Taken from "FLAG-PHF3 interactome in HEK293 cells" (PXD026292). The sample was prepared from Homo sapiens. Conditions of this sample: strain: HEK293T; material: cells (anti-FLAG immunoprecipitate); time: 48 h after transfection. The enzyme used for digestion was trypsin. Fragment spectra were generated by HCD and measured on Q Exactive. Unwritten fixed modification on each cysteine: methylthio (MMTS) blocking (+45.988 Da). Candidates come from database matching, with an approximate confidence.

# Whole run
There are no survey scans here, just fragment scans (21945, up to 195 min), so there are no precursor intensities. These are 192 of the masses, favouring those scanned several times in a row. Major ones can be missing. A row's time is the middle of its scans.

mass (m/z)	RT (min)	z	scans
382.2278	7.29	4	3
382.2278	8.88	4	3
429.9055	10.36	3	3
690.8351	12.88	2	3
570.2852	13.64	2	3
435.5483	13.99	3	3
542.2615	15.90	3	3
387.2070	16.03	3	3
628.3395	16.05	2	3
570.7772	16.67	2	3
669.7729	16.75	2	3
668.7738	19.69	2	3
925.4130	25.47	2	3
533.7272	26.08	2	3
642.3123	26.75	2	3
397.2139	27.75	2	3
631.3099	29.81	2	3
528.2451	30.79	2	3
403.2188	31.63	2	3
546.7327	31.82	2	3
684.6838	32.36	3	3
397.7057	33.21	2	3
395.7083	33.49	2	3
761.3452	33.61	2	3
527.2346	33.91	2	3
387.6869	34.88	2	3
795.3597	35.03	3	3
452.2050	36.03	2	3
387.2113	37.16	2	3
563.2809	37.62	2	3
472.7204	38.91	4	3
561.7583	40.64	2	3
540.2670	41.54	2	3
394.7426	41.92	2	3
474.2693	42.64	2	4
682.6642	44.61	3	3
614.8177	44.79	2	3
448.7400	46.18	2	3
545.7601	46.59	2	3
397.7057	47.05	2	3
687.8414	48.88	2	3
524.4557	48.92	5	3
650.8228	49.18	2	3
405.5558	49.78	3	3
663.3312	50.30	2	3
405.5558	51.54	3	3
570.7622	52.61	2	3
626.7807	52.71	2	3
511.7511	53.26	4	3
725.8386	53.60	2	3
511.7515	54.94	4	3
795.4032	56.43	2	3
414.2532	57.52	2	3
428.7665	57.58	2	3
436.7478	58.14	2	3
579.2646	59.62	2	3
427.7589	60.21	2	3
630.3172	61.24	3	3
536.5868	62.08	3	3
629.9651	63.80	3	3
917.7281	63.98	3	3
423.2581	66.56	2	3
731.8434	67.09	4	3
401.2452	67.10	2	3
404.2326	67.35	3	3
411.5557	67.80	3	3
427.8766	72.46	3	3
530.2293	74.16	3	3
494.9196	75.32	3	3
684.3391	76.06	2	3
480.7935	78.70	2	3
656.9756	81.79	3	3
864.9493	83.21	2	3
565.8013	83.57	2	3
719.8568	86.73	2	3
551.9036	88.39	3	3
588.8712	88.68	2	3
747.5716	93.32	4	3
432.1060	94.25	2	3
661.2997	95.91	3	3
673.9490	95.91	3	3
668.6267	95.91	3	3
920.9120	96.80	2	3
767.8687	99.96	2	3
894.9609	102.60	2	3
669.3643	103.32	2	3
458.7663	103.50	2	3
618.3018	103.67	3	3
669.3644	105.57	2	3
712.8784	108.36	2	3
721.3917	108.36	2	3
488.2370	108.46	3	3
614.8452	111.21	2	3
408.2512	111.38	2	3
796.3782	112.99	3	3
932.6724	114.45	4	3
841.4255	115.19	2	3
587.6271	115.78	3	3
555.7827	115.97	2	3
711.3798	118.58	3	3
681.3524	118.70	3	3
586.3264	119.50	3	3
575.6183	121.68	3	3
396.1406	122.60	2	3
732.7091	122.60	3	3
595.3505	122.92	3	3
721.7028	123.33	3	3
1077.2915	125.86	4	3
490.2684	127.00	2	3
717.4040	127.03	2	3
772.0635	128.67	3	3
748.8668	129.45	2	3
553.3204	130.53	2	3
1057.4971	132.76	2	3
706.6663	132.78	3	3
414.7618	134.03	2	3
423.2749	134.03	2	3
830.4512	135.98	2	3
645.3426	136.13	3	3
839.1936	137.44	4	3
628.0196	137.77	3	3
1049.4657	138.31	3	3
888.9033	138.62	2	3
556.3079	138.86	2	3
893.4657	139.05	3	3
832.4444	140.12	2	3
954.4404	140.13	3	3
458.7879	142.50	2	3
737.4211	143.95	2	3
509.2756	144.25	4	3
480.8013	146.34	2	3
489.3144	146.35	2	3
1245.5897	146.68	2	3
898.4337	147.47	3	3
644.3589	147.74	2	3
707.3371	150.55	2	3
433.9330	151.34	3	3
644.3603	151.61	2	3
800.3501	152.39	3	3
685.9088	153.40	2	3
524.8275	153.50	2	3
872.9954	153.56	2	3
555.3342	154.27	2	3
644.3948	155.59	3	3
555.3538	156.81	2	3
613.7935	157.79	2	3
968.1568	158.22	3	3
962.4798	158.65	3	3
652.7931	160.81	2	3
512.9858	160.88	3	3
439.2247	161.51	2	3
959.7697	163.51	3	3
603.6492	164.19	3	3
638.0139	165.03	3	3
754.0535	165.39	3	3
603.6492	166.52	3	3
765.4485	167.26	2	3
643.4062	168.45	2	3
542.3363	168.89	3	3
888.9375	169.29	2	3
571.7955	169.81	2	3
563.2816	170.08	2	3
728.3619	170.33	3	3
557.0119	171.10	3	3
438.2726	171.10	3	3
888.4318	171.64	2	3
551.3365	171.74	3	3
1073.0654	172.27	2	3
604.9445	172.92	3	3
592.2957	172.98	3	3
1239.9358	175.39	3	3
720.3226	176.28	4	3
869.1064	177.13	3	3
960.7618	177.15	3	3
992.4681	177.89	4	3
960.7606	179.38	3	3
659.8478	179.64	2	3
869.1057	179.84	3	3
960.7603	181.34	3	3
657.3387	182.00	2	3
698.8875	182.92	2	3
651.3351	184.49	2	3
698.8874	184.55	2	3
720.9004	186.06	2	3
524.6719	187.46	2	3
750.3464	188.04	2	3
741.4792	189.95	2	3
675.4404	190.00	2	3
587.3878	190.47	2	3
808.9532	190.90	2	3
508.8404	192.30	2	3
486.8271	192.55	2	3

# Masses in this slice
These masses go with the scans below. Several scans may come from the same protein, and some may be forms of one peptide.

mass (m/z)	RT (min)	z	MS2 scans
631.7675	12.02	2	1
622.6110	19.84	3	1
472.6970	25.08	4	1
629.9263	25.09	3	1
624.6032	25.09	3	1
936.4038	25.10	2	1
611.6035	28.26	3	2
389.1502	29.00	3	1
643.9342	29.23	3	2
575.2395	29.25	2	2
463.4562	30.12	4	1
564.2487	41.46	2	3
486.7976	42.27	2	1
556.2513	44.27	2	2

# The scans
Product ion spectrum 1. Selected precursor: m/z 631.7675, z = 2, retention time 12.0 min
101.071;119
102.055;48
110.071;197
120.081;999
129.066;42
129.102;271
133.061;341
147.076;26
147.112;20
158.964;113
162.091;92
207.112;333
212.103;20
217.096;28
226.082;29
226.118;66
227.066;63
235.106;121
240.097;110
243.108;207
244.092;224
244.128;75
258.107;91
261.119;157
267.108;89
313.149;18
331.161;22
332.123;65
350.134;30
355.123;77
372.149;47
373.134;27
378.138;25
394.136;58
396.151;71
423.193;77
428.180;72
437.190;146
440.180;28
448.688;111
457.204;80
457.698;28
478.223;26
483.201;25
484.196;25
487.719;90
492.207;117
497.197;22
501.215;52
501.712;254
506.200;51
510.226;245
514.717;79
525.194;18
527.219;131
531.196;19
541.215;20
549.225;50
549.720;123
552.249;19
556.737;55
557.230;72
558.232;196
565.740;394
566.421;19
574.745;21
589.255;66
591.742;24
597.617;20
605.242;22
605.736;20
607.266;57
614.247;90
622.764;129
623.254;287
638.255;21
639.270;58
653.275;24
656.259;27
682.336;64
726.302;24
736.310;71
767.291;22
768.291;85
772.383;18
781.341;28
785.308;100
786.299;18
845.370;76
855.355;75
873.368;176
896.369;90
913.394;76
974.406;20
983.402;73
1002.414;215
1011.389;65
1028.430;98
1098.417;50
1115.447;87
Candidate sequences:
1) FSDKEEHEQN (firm, 99%)
Source protein: PHD finger protein 3 (PHF3, Q92576)
Fragment ions: {"133.06": "y1", "261.12": "y2", "527.22": "y4", "656.26": "y5", "785.31": "y6", "913.39": "y7", "457.20": "y7(2+)", "1028.43": "y8", "514.72": "y8(2+)", "1115.45": "y9", "558.23": "y9(2+)", "235.11": "b2", "350.13": "b3", "478.22": "b4", "607.27": "b5", "736.31": "b6", "873.37": "b7", "437.19": "b7(2+)", "1002.41": "b8", "501.71": "b8(2+)", "565.74": "b9(2+)", "243.11": "y2-18", "244.09": "y2-17", "372.15": "y3-18", "373.13": "y3-17", "638.26": "y5-18", "767.29": "y6-18", "768.29": "y6-17", "896.37": "y7-17", "448.69": "y7-17(2+)", "1011.39": "y8-17", "506.20": "y8-17(2+)", "1098.42": "y9-17", "549.23": "y9-18(2+)", "549.72": "y9-17(2+)", "217.10": "b2-18", "332.12": "b3-18", "589.26": "b5-18", "855.36": "b7-18", "428.18": "b7-18(2+)", "556.74": "b9-18(2+)", "557.23": "b9-17(2+)", "207.11": "a2", "622.76": "p-18(2+)", "623.25": "p-17(2+)", "240.10": "EQ-18 internal", "244.13": "DK internal", "258.11": "EQ internal", "267.11": "EH internal", "313.15": "SDK-18 internal", "331.16": "SDK internal", "378.14": "EEH-18 internal", "396.15": "EEH internal", "525.19": "EEHE internal", "101.07": "imm. Q", "102.06": "imm. E", "110.07": "imm. H", "120.08": "imm. F"}

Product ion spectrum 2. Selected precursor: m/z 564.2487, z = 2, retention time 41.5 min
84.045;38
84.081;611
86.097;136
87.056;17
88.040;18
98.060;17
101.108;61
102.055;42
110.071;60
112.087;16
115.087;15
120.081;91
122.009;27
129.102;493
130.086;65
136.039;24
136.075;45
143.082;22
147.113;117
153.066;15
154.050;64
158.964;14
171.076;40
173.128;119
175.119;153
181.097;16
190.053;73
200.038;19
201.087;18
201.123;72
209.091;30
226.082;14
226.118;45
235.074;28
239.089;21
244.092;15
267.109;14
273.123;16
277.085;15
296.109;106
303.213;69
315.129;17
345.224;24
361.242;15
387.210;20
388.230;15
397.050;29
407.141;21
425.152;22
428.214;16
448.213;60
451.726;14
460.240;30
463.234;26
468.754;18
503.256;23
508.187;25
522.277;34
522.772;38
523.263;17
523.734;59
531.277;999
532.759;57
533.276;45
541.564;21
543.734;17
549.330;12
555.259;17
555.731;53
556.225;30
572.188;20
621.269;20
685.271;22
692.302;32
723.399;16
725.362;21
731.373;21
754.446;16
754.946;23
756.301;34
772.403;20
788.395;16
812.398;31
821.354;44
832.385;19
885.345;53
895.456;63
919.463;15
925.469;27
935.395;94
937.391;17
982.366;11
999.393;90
Candidate sequences:
1) KNEALM[+15.9949]ECK (firm, 99%)
Source protein: PHD finger protein 3 (PHF3, Q92576)
Fragment ions: {"147.11": "y1", "296.11": "y2", "425.15": "y3", "572.19": "y4", "685.27": "y5", "756.30": "y6", "885.35": "y7", "999.39": "y8", "832.39": "b7", "129.10": "y1-18", "130.09": "y1-17", "407.14": "y3-18", "508.19": "y4-64", "621.27": "y5-64", "821.35": "y7-64", "935.40": "y8-64", "982.37": "y8-17", "226.12": "b2-17", "101.11": "a1", "555.73": "p-17(2+)", "84.05": "imm. E-18", "84.08": "imm. K-17", "86.10": "imm. L/I", "87.06": "imm. N", "102.06": "imm. E"}

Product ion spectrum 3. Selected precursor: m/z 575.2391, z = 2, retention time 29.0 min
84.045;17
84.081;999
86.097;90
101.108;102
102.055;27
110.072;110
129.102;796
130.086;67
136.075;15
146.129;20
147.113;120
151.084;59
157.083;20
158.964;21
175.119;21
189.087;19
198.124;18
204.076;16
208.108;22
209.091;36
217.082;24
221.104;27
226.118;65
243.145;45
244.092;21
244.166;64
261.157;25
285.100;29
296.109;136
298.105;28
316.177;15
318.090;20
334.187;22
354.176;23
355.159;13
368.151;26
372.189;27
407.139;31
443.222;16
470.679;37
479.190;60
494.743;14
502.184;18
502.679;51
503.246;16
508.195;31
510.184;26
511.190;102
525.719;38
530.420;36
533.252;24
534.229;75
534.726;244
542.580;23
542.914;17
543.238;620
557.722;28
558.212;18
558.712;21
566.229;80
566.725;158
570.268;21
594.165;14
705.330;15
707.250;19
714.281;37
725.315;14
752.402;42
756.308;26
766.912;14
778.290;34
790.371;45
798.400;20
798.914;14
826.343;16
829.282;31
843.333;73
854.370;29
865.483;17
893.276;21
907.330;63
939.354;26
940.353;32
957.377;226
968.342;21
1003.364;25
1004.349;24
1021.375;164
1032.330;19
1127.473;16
Against scan 2, this peptide measures about 21.98 Da heavier. Shared peaks include scan 2's y1 and y2. Moved by the same mass: that scan's b7 to 854.37, y4 to 594.17, y5 to 707.25, y6 to 778.29, y7 to 907.33.
Candidate sequences:
1) KNEALM[+15.9949]ECK, carrying a sodium ion in place of a proton (+21.982 Da) at an undetermined site (good, 90%)
Source protein: PHD finger protein 3 (PHF3, Q92576)
Fragment ions: {"147.11": "y1", "296.11": "y2", "594.17": "y4", "707.25": "y5", "778.29": "y6", "907.33": "y7", "1021.38": "y8", "511.19": "y8(2+)", "243.15": "b2", "372.19": "b3", "443.22": "b4", "854.37": "b7", "1003.36": "b8", "502.18": "b8(2+)", "129.10": "y1-18", "130.09": "y1-17", "843.33": "y7-64", "957.38": "y8-64", "1004.35": "y8-17", "479.19": "y8-64(2+)", "502.68": "y8-17(2+)", "226.12": "b2-17", "354.18": "b3-18", "355.16": "b3-17", "790.37": "b7-64", "101.11": "a1", "543.24": "p-64(2+)", "566.23": "p-18(2+)", "566.73": "p-17(2+)", "84.05": "imm. E-18", "84.08": "imm. K-17", "86.10": "imm. L/I", "102.06": "imm. E"}

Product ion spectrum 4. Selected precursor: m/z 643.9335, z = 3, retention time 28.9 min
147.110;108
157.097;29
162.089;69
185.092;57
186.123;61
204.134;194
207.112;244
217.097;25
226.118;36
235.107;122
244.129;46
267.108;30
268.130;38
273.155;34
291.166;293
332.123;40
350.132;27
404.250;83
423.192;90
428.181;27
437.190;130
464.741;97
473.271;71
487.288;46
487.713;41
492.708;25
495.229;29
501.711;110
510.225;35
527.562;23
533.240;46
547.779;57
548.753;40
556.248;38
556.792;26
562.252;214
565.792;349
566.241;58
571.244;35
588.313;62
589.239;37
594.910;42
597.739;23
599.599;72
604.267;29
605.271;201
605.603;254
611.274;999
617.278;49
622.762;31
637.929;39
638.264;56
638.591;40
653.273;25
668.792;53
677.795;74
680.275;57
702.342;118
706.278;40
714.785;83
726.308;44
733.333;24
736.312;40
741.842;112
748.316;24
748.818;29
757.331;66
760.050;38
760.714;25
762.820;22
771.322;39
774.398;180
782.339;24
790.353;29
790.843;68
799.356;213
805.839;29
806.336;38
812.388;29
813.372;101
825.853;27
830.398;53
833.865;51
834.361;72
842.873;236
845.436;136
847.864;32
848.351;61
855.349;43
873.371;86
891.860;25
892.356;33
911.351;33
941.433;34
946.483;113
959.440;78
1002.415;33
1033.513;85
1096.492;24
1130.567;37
Against scan 1, this peptide measures about 667.26 Da heavier. Shared peaks include scan 1's b2, b3, b6, b7, b7(2+), b8 and b8(2+). Shifted by that mass, divided by the ion's charge: that scan's y8(2+) to 848.35 (y14(2+) here), y9(2+) to 891.86 (y15(2+) here).
Candidate sequences:
1) FSDKEEHEQNDS[+79.9663]ISGK (firm, 99%)
Source protein: PHD finger protein 3 (PHF3, Q92576)
Fragment ions: {"147.11": "y1", "204.13": "y2", "291.17": "y3", "404.25": "y4", "571.24": "y5", "597.74": "y10(2+)", "848.35": "y14(2+)", "891.86": "y15(2+)", "594.91": "y15(3+)", "235.11": "b2", "350.13": "b3", "736.31": "b6", "873.37": "b7", "437.19": "b7(2+)", "1002.42": "b8", "501.71": "b8(2+)", "622.76": "b10(2+)", "680.28": "b11(2+)", "186.12": "y2-18", "273.16": "y3-18", "473.27": "y5-98", "702.34": "y7-98", "830.40": "y8-98", "911.35": "y8-17", "959.44": "y9-98", "1096.49": "y10-98", "548.75": "y10-98(2+)", "677.80": "y12-98(2+)", "741.84": "y13-98(2+)", "799.36": "y14-98(2+)", "842.87": "y15-98(2+)", "217.10": "b2-18", "332.12": "b3-18", "428.18": "b7-18(2+)", "492.71": "b8-18(2+)", "714.79": "b12-98(2+)", "771.32": "b13-98(2+)", "207.11": "a2", "611.27": "p-98(3+)", "637.93": "p-18(3+)", "244.13": "DK internal", "267.11": "EH internal", "638.26": "p-18(3+)+i", "892.36": "y15(2+)+i"}

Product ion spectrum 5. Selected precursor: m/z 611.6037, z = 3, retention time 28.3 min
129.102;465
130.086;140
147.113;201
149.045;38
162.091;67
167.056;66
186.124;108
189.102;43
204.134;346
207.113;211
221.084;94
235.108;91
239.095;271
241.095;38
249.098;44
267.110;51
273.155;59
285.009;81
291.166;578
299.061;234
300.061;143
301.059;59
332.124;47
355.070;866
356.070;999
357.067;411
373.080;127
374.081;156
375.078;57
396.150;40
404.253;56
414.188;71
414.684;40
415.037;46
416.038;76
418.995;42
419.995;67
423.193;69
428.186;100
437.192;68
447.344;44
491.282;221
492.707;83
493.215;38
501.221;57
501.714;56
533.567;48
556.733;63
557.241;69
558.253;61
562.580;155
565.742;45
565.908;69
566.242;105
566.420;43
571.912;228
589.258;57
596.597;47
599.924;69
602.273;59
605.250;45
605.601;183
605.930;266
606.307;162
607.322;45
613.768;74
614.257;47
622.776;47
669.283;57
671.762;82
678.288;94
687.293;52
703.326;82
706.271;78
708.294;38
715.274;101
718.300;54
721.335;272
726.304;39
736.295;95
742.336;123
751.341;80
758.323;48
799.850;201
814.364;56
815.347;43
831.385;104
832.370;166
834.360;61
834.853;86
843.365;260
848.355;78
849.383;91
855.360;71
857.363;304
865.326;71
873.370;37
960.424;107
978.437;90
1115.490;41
Compared with scan 4, this peptide measures about 96.99 Da lighter. Recurring here: that scan's b2, b7, b7(2+), b8(2+), y1, y2, y3 and y4. Shifted by that mass, divided by the ion's charge: scan 4's y14(2+) to 799.85, y15(2+) to 843.37, y15(3+) to 562.58.
Candidate sequences:
1) FSDKEEHEQN[-17.0265]DSISGK (good, 90%)
Source protein: PHD finger protein 3 (PHF3, Q92576)
Fragment ions: {"147.11": "y1", "204.13": "y2", "291.17": "y3", "404.25": "y4", "491.28": "y5", "606.31": "y6", "703.33": "y7", "831.39": "y8", "960.42": "y9", "613.77": "y11(2+)", "678.29": "y12(2+)", "742.34": "y13(2+)", "799.85": "y14(2+)", "533.57": "y14(3+)", "843.37": "y15(2+)", "562.58": "y15(3+)", "235.11": "b2", "873.37": "b7", "437.19": "b7(2+)", "501.71": "b8(2+)", "565.74": "b9(2+)", "671.76": "b11(2+)", "715.27": "b12(2+)", "129.10": "y1-18", "130.09": "y1-17", "186.12": "y2-18", "273.16": "y3-18", "814.36": "y8-17", "669.28": "y12-18(2+)", "834.36": "y15-18(2+)", "332.12": "b3-18", "589.26": "b5-18", "718.30": "b6-18", "855.36": "b7-18", "428.19": "b7-18(2+)", "492.71": "b8-18(2+)", "556.73": "b9-18(2+)", "605.25": "b10-18(2+)", "706.27": "b12-18(2+)", "207.11": "a2", "605.60": "p-18(3+)", "605.93": "p-17(3+)", "396.15": "EEH internal"}

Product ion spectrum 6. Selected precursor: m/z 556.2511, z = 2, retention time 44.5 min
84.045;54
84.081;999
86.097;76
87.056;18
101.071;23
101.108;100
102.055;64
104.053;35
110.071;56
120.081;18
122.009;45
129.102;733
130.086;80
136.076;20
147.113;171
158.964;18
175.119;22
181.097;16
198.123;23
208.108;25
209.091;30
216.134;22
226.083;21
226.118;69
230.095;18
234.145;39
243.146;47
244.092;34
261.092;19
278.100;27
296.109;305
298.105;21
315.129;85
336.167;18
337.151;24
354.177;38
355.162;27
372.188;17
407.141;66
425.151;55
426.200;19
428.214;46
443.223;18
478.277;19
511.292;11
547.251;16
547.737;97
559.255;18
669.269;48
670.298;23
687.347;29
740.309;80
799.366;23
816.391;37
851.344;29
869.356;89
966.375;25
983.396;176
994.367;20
Relative to scan 2, this peptide measures about 16.00 Da lighter. Shared peaks include that scan's y1, y2 and y3. Moved by the same mass: scan 2's b7 to 816.39, y5 to 669.27, y6 to 740.31, y7 to 869.36, y8 to 983.40.
Candidate sequences:
1) KNEALMECK (firm, 99%)
Source protein: PHD finger protein 3 (PHF3, Q92576)
Fragment ions: {"147.11": "y1", "296.11": "y2", "425.15": "y3", "669.27": "y5", "740.31": "y6", "869.36": "y7", "983.40": "y8", "243.15": "b2", "372.19": "b3", "443.22": "b4", "687.35": "b6", "816.39": "b7", "129.10": "y1-18", "130.09": "y1-17", "278.10": "y2-18", "407.14": "y3-18", "851.34": "y7-18", "966.38": "y8-17", "226.12": "b2-17", "354.18": "b3-18", "355.16": "b3-17", "426.20": "b4-17", "799.37": "b7-17", "101.11": "a1", "547.25": "p-18(2+)", "547.74": "p-17(2+)", "226.08": "NE-18 internal", "244.09": "NE internal", "315.13": "NEA internal", "428.21": "NEAL internal", "84.05": "imm. E-18", "84.08": "imm. K-17", "86.10": "imm. L/I", "87.06": "imm. N", "102.06": "imm. E", "104.05": "imm. M"}

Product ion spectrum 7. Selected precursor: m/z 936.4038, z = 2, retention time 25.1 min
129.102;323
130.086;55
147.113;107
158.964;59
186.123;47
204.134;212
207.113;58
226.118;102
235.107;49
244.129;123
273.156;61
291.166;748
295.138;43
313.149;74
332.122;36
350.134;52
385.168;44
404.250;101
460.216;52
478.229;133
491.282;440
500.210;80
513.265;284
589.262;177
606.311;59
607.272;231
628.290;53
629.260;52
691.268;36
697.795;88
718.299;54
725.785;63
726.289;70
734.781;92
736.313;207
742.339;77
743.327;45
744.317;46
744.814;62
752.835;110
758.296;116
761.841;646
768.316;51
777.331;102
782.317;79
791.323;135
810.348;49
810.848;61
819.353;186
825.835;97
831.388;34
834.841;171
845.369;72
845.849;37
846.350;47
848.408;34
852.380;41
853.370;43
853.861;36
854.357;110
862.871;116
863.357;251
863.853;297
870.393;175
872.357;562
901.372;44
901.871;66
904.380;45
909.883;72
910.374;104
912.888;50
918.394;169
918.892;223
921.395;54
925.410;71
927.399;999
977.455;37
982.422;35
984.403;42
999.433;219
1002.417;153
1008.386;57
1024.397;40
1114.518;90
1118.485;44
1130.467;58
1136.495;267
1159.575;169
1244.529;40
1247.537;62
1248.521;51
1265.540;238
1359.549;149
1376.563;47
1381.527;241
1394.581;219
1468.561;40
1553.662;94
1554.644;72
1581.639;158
Compared with scan 5, this peptide measures about 39.00 Da heavier. The peaks in common include that scan's b2, y1, y2, y3, y4 and y5. Moved by the same mass, divided by the ion's charge: that scan's b11(2+) to 691.27, b12(2+) to 734.78, y7 to 742.34, y8 to 870.39, y9 to 999.43.
Candidate sequences:
1) FSDKEEHEQNDSISGK plus a sodium ion in place of a proton (+21.982 Da), site not determined (good, 90%)
Source protein: PHD finger protein 3 (PHF3, Q92576)
Fragment ions: {"147.11": "y1", "204.13": "y2", "291.17": "y3", "404.25": "y4", "491.28": "y5", "628.29": "y6", "742.34": "y7", "870.39": "y8", "999.43": "y9", "1136.50": "y10", "1265.54": "y11", "1394.58": "y12", "697.80": "y12(2+)", "761.84": "y13(2+)", "819.35": "y14(2+)", "862.87": "y15(2+)", "235.11": "b2", "350.13": "b3", "478.23": "b4", "607.27": "b5", "736.31": "b6", "1002.42": "b8", "1130.47": "b9", "1244.53": "b10", "1381.53": "b11", "691.27": "b11(2+)", "1468.56": "b12", "734.78": "b12(2+)", "1581.64": "b13", "791.32": "b13(2+)", "834.84": "b14(2+)", "863.36": "b15(2+)", "129.10": "y1-18", "130.09": "y1-17", "186.12": "y2-18", "273.16": "y3-18", "852.38": "y8-18", "853.37": "y8-17", "1118.49": "y10-18", "1247.54": "y11-18", "1248.52": "y11-17", "1376.56": "y12-18", "752.84": "y13-18(2+)", "810.35": "y14-18(2+)", "810.85": "y14-17(2+)", "853.86": "y15-18(2+)", "332.12": "b3-18", "460.22": "b4-18", "589.26": "b5-18", "718.30": "b6-18", "984.40": "b8-18", "782.32": "b13-18(2+)", "825.84": "b14-18(2+)", "207.11": "a2", "927.40": "p-18(2+)", "244.13": "DK internal", "863.85": "b15(2+)+i"}

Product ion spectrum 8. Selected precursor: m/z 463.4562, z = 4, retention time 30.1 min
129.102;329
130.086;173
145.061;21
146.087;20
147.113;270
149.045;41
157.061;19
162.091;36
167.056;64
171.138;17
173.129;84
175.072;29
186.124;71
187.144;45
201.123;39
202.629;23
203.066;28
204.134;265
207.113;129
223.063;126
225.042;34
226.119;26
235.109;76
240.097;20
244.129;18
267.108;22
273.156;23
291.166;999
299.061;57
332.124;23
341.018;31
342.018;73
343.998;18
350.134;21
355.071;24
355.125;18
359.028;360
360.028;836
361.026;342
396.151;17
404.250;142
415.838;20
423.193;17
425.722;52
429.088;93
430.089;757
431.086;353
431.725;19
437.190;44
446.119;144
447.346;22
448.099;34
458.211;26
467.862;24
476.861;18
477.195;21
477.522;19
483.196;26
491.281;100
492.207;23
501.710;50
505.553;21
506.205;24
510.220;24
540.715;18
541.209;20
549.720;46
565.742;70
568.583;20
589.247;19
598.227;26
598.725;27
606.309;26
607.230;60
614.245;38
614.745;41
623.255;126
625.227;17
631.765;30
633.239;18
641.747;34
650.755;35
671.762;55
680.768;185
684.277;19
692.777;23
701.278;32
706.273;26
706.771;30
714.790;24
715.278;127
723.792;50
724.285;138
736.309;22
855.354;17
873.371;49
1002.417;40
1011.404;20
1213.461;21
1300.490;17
Compared with scan 5, this peptide measures about 18.01 Da heavier. Recurring here: that scan's b8(2+), b9(2+), y1, y2, y3, y4, y5 and y6. Moved by the same mass, divided by the ion's charge: that scan's b11(2+) to 680.77, b12(2+) to 724.29, y15(3+) to 568.58.
Candidate sequences:
1) FSDKEEHEQN[+0.9840]DSISGK (good, 95%)
Source protein: PHD finger protein 3 (PHF3, Q92576)
Fragment ions: {"147.11": "y1", "204.13": "y2", "291.17": "y3", "146.09": "y3(2+)", "404.25": "y4", "202.63": "y4(2+)", "491.28": "y5", "606.31": "y6", "568.58": "y15(3+)", "235.11": "b2", "350.13": "b3", "736.31": "b6", "873.37": "b7", "437.19": "b7(2+)", "1002.42": "b8", "501.71": "b8(2+)", "565.74": "b9(2+)", "623.26": "b10(2+)", "415.84": "b10(3+)", "680.77": "b11(2+)", "724.29": "b12(2+)", "483.20": "b12(3+)", "129.10": "y1-18", "130.09": "y1-17", "186.12": "y2-18", "273.16": "y3-18", "332.12": "b3-18", "855.35": "b7-18", "614.25": "b10-18(2+)", "614.75": "b10-17(2+)", "671.76": "b11-18(2+)", "715.28": "b12-18(2+)", "207.11": "a2", "396.15": "EEH internal"}

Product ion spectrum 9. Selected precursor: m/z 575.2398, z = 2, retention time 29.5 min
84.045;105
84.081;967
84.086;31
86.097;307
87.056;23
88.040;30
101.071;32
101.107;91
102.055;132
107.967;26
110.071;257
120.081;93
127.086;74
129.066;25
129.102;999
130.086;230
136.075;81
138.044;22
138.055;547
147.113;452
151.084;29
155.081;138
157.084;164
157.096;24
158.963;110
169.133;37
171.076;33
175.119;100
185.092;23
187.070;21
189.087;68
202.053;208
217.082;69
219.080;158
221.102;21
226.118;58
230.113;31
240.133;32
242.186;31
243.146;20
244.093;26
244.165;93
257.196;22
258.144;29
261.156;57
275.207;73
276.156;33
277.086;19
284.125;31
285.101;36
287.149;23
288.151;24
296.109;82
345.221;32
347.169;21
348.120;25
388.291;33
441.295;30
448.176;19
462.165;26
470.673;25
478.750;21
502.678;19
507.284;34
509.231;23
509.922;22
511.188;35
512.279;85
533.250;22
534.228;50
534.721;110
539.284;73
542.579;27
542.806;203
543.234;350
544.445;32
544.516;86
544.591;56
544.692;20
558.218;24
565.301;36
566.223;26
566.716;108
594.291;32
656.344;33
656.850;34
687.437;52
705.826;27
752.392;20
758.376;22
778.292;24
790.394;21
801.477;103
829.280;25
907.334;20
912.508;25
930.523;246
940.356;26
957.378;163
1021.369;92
Same precursor as scan 3. The peaks in common include that scan's b2, y1, y2, y6, y7, y8 and y8(2+).
Candidate sequences:
1) KNEALM[+15.9949]ECK with a sodium ion in place of a proton (+21.982 Da) (unlocalised) (good, 90%)
Source protein: PHD finger protein 3 (PHF3, Q92576)
Fragment ions: {"147.11": "y1", "296.11": "y2", "778.29": "y6", "907.33": "y7", "1021.37": "y8", "511.19": "y8(2+)", "243.15": "b2", "129.10": "y1-18", "130.09": "y1-17", "957.38": "y8-64", "502.68": "y8-17(2+)", "226.12": "b2-17", "539.28": "b5-17", "101.11": "a1", "84.05": "imm. E-18", "84.08": "imm. K-17", "86.10": "imm. L/I", "87.06": "imm. N", "102.06": "imm. E"}

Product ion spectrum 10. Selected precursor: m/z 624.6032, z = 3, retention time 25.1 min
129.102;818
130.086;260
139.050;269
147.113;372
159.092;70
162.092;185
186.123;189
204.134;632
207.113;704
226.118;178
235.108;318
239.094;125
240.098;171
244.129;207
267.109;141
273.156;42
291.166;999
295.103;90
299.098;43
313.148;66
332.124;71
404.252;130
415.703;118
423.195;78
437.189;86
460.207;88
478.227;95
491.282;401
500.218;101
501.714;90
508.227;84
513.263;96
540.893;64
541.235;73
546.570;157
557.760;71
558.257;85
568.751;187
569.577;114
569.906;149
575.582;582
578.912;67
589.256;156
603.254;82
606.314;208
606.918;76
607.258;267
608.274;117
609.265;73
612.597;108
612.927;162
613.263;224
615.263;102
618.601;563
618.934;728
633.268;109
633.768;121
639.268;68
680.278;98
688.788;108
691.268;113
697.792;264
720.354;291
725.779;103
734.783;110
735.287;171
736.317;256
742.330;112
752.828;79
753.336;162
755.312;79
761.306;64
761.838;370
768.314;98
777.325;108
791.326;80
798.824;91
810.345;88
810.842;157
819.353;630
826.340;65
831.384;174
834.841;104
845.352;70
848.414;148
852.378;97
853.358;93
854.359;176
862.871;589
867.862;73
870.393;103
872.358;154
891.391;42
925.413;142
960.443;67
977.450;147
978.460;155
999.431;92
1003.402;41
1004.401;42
Same neutral mass as scan 7, in a different charge state and at about the same time. A modification may sit on another residue here, which would move the fragments between the two sites. The peaks in common include scan 7's y3, y4, y5, y9, y12(2+), y13(2+), y14(2+) and y15(2+).
Candidate sequences:
1) FSDKEEHEQNDSISGK with a sodium ion in place of a proton (+21.982 Da) (unlocalised) (good, 90%)
Source protein: PHD finger protein 3 (PHF3, Q92576)
Fragment ions: {"147.11": "y1", "204.13": "y2", "291.17": "y3", "404.25": "y4", "491.28": "y5", "606.31": "y6", "720.35": "y7", "848.41": "y8", "999.43": "y9", "500.22": "y9(2+)", "568.75": "y10(2+)", "633.27": "y11(2+)", "697.79": "y12(2+)", "761.84": "y13(2+)", "508.23": "y13(3+)", "819.35": "y14(2+)", "546.57": "y14(3+)", "862.87": "y15(2+)", "575.58": "y15(3+)", "235.11": "b2", "478.23": "b4", "736.32": "b6", "437.19": "b7(2+)", "691.27": "b11(2+)", "734.78": "b12(2+)", "791.33": "b13(2+)", "834.84": "b14(2+)", "129.10": "y1-18", "130.09": "y1-17", "186.12": "y2-18", "273.16": "y3-18", "831.38": "y8-17", "415.70": "y8-18(2+)", "688.79": "y12-18(2+)", "752.83": "y13-18(2+)", "753.34": "y13-17(2+)", "810.35": "y14-18(2+)", "810.84": "y14-17(2+)", "332.12": "b3-18", "589.26": "b5-18", "725.78": "b12-18(2+)", "207.11": "a2", "618.60": "p-18(3+)", "618.93": "p-17(3+)", "244.13": "DK internal", "267.11": "EH internal", "460.21": "SDKE internal", "633.77": "y11(2+)+i", "735.29": "b12(2+)+i"}

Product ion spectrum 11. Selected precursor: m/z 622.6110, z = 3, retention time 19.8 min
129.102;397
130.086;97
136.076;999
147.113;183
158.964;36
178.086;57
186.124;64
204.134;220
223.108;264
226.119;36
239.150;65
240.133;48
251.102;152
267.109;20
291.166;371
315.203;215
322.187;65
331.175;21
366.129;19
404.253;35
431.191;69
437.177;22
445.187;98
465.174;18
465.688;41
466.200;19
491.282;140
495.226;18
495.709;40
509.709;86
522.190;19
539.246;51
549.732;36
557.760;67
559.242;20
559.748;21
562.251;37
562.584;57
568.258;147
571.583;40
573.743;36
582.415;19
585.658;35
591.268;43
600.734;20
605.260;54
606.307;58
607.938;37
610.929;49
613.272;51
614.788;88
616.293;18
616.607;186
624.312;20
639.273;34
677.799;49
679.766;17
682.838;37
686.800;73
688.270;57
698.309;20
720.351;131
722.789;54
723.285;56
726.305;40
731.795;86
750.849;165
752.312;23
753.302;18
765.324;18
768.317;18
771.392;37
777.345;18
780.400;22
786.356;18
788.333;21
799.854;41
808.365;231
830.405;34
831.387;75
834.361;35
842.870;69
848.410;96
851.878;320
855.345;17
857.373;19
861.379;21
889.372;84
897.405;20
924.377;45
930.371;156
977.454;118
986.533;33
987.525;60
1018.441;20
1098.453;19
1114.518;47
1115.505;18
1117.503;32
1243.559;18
Candidate sequences: none found

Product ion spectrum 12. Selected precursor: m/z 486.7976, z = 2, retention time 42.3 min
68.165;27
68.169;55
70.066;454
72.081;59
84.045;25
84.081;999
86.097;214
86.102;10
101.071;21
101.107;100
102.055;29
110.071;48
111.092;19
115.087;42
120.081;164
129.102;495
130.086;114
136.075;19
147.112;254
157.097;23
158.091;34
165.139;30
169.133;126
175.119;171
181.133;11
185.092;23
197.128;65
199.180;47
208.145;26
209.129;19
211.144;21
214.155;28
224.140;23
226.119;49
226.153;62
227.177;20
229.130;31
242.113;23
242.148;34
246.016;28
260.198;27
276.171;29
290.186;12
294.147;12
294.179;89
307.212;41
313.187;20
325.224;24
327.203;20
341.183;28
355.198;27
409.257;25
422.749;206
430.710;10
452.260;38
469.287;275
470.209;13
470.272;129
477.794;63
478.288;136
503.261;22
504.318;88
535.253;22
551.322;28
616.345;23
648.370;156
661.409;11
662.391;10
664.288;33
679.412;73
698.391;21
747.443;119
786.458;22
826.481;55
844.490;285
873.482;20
Candidate sequences:
1) KPVGSPLFK (firm, 99%)
Source protein: PHD finger protein 3 (PHF3, Q92576)
Fragment ions: {"147.11": "y1", "294.18": "y2", "504.32": "y4", "648.37": "y6", "747.44": "y7", "844.49": "y8", "422.75": "y8(2+)", "226.15": "b2", "325.22": "b3", "679.41": "b7", "826.48": "b8", "129.10": "y1-18", "130.09": "y1-17", "276.17": "y2-18", "208.15": "b2-18", "209.13": "b2-17", "307.21": "b3-18", "662.39": "b7-17", "101.11": "a1", "477.79": "p-18(2+)", "478.29": "p-17(2+)", "157.10": "VG internal", "169.13": "PV-28 internal", "185.09": "SP internal", "197.13": "PV internal", "211.14": "PL internal", "242.11": "GSP internal", "341.18": "PVGS internal", "355.20": "GSPL internal", "70.07": "imm. P", "72.08": "imm. V", "84.08": "imm. K-17", "86.10": "imm. L/I", "120.08": "imm. F"}

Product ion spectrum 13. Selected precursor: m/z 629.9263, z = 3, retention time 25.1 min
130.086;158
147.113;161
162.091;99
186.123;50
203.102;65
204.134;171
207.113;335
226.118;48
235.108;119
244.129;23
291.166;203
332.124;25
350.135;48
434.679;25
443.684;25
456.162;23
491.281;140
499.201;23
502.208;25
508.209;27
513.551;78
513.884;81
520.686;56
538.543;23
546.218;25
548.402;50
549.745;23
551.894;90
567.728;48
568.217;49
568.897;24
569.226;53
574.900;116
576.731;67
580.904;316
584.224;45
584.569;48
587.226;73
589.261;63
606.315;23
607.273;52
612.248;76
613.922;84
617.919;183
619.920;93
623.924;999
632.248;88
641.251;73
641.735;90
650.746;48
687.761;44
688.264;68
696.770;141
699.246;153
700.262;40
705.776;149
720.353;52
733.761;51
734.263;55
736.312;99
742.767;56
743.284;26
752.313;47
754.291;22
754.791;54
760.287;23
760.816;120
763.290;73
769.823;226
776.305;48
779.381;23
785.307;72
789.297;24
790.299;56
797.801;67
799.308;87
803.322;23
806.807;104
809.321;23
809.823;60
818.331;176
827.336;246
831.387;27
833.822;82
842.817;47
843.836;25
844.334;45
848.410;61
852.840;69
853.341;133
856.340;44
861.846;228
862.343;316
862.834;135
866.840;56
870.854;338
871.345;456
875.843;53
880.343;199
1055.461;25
Relative to scan 7, this peptide measures about 15.96 Da heavier. The peaks in common include that scan's b2, b3, b5, b6, y1, y2, y3 and y5. Shifted by that mass, divided by the ion's charge: that scan's b11(2+) to 699.25, b12(2+) to 742.77, b13(2+) to 799.31, b14(2+) to 842.82, y12(2+) to 705.78.
Candidate sequences:
1) FSDKEEHEQNDSISGK + a calcium ion in place of two protons (+37.947 Da) (site open) (good, 90%)
Source protein: PHD finger protein 3 (PHF3, Q92576)
Fragment ions: {"147.11": "y1", "204.13": "y2", "291.17": "y3", "491.28": "y5", "606.32": "y6", "720.35": "y7", "848.41": "y8", "508.21": "y9(2+)", "576.73": "y10(2+)", "641.25": "y11(2+)", "705.78": "y12(2+)", "769.82": "y13(2+)", "513.55": "y13(3+)", "827.34": "y14(2+)", "551.89": "y14(3+)", "870.85": "y15(2+)", "580.90": "y15(3+)", "235.11": "b2", "350.14": "b3", "607.27": "b5", "736.31": "b6", "520.69": "b8(2+)", "641.74": "b10(2+)", "699.25": "b11(2+)", "742.77": "b12(2+)", "799.31": "b13(2+)", "842.82": "b14(2+)", "130.09": "y1-17", "186.12": "y2-18", "831.39": "y8-17", "499.20": "y9-18(2+)", "567.73": "y10-18(2+)", "568.22": "y10-17(2+)", "632.25": "y11-18(2+)", "696.77": "y12-18(2+)", "760.82": "y13-18(2+)", "818.33": "y14-18(2+)", "861.85": "y15-18(2+)", "332.12": "b3-18", "589.26": "b5-18", "856.34": "b7-17", "733.76": "b12-18(2+)", "790.30": "b13-18(2+)", "833.82": "b14-18(2+)", "207.11": "a2", "623.92": "p-18(3+)", "244.13": "DK internal", "513.88": "y13(3+)+i", "734.26": "b12-18(2+)+i", "862.34": "y15-18(2+)+i"}

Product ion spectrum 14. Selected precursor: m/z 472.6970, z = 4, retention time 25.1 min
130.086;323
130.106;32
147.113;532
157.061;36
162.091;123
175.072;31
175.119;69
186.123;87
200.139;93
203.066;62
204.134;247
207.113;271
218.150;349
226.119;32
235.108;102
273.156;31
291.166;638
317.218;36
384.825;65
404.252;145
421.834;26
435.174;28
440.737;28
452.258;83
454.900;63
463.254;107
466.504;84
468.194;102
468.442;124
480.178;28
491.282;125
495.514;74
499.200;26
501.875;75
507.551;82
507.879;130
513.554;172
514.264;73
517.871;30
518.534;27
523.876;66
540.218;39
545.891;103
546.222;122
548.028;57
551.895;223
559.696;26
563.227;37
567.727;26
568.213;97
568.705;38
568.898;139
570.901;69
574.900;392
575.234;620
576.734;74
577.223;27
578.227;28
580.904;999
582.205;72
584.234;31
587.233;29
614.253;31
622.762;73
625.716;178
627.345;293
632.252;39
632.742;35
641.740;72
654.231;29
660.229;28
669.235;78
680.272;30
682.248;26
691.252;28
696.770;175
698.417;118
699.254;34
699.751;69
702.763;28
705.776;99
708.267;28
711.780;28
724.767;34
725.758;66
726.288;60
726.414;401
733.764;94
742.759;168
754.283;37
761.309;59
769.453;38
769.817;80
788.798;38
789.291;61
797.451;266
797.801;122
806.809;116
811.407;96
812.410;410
Same neutral mass as scan 13, in a different charge state and at about the same time. A modification may sit on another residue here, which would move the fragments between the two sites. Shared peaks include scan 13's y3, y5, y10(2+), y12(2+), y13(2+), y13(3+), y14(3+) and y15(3+).
Candidate sequences:
1) FSDKEEHEQNDSISGK with a calcium ion in place of two protons (+37.947 Da) (unlocalised) (good, 90%)
Source protein: PHD finger protein 3 (PHF3, Q92576)
Fragment ions: {"147.11": "y1", "204.13": "y2", "291.17": "y3", "404.25": "y4", "491.28": "y5", "576.73": "y10(2+)", "384.83": "y10(3+)", "705.78": "y12(2+)", "769.82": "y13(2+)", "513.55": "y13(3+)", "551.90": "y14(3+)", "580.90": "y15(3+)", "235.11": "b2", "622.76": "b10(2+)", "699.25": "b11(2+)", "466.50": "b11(3+)", "742.76": "b12(2+)", "495.51": "b12(3+)", "130.09": "y1-17", "186.12": "y2-18", "273.16": "y3-18", "435.17": "y8-17(2+)", "499.20": "y9-18(2+)", "567.73": "y10-18(2+)", "632.25": "y11-18(2+)", "632.74": "y11-17(2+)", "696.77": "y12-18(2+)", "761.31": "y13-17(2+)", "614.25": "b10-17(2+)", "733.76": "b12-18(2+)", "207.11": "a2", "468.19": "p-18(4+)", "468.44": "p-17(4+)", "175.07": "SD-28 internal", "203.07": "SD internal"}

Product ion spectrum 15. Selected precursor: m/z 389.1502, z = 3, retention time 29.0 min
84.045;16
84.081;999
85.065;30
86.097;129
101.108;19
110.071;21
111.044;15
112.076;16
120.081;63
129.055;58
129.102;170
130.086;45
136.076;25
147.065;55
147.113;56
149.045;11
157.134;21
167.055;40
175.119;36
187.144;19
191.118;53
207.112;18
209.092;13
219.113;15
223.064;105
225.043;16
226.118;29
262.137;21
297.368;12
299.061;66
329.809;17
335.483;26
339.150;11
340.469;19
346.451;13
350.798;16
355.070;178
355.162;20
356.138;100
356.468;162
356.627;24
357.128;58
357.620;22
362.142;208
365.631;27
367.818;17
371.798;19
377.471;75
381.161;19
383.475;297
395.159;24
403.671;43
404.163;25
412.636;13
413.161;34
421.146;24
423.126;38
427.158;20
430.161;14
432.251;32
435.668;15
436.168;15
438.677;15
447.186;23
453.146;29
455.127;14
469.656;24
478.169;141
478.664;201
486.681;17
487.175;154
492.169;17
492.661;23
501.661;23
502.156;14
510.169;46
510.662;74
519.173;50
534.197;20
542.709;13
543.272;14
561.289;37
Candidate sequences: none found

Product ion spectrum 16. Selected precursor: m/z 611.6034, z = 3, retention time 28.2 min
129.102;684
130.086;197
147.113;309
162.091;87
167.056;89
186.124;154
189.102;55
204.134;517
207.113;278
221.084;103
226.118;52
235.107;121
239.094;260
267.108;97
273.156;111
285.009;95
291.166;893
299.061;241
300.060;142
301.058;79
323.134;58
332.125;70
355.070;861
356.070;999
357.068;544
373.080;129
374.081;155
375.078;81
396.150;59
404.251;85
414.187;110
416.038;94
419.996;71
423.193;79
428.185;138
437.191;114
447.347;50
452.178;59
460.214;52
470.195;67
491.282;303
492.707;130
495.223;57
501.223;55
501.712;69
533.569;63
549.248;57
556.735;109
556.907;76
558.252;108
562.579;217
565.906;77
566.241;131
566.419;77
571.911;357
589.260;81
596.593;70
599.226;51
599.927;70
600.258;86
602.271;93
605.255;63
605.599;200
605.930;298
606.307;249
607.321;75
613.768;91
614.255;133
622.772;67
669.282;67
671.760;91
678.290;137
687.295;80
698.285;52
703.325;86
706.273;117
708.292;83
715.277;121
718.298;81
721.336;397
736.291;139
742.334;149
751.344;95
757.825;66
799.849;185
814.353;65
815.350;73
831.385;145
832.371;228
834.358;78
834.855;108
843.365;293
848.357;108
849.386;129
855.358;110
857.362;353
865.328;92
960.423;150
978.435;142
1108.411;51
Same precursor as scan 5 and at about the same time. Shared peaks include that scan's y9, y11(2+), y12(2+), y13(2+), y14(2+), y14(3+), y15(2+) and y15(3+).
Candidate sequences:
1) FSDKEEHEQN[-17.0265]DSISGK (fair, 75%)
Source protein: PHD finger protein 3 (PHF3, Q92576), if the peptide is right
Fragment ions: {"147.11": "y1", "204.13": "y2", "291.17": "y3", "404.25": "y4", "491.28": "y5", "606.31": "y6", "703.33": "y7", "831.39": "y8", "960.42": "y9", "549.25": "y10(2+)", "613.77": "y11(2+)", "678.29": "y12(2+)", "742.33": "y13(2+)", "495.22": "y13(3+)", "799.85": "y14(2+)", "533.57": "y14(3+)", "843.37": "y15(2+)", "562.58": "y15(3+)", "235.11": "b2", "437.19": "b7(2+)", "501.71": "b8(2+)", "671.76": "b11(2+)", "715.28": "b12(2+)", "129.10": "y1-18", "130.09": "y1-17", "186.12": "y2-18", "273.16": "y3-18", "814.35": "y8-17", "669.28": "y12-18(2+)", "834.36": "y15-18(2+)", "332.13": "b3-18", "460.21": "b4-18", "589.26": "b5-18", "718.30": "b6-18", "855.36": "b7-18", "428.19": "b7-18(2+)", "492.71": "b8-18(2+)", "556.74": "b9-18(2+)", "706.27": "b12-18(2+)", "207.11": "a2", "605.60": "p-18(3+)", "605.93": "p-17(3+)", "267.11": "EH internal", "396.15": "EEH internal", "834.86": "y15-18(2+)+i"}

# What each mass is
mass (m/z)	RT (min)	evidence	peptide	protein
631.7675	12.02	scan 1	FSDKEEHEQN	PHF3
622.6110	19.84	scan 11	not assigned	-
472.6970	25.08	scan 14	FSDKEEHEQNDSISGK and a calcium ion in place of two protons (+37.947 Da), position not fixed by the fragments	PHF3
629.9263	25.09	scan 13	FSDKEEHEQNDSISGK + a calcium ion in place of two protons (+37.947 Da) (site open)	PHF3
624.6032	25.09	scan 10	FSDKEEHEQNDSISGK with a sodium ion in place of a proton (+21.982 Da); the site is not settled	PHF3
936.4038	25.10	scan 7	FSDKEEHEQNDSISGK + a sodium ion in place of a proton (+21.982 Da) (site open)	PHF3
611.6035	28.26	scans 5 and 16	FSDKEEHEQN[-17.0265]DSISGK	PHF3
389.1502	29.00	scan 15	not assigned	-
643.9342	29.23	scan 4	FSDKEEHEQNDS[+79.9663]ISGK	PHF3
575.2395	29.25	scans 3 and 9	KNEALM[+15.9949]ECK with a sodium ion in place of a proton (+21.982 Da) (unlocalised)	PHF3
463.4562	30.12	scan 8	FSDKEEHEQN[+0.9840]DSISGK	PHF3
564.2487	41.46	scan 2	KNEALM[+15.9949]ECK	PHF3
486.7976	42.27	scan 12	KPVGSPLFK	PHF3
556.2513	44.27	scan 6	KNEALMECK	PHF3

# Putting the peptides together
- Scans 1, 2, 3, 4, 5, 6, 7, 8, 9, 10, 12, 13 and 14: 4 peptides of PHD finger protein 3 (PHF3, Q92576). These scans cover residues 269-277 and 279-303 of its 2039 residues. Scan 16 may belong here too.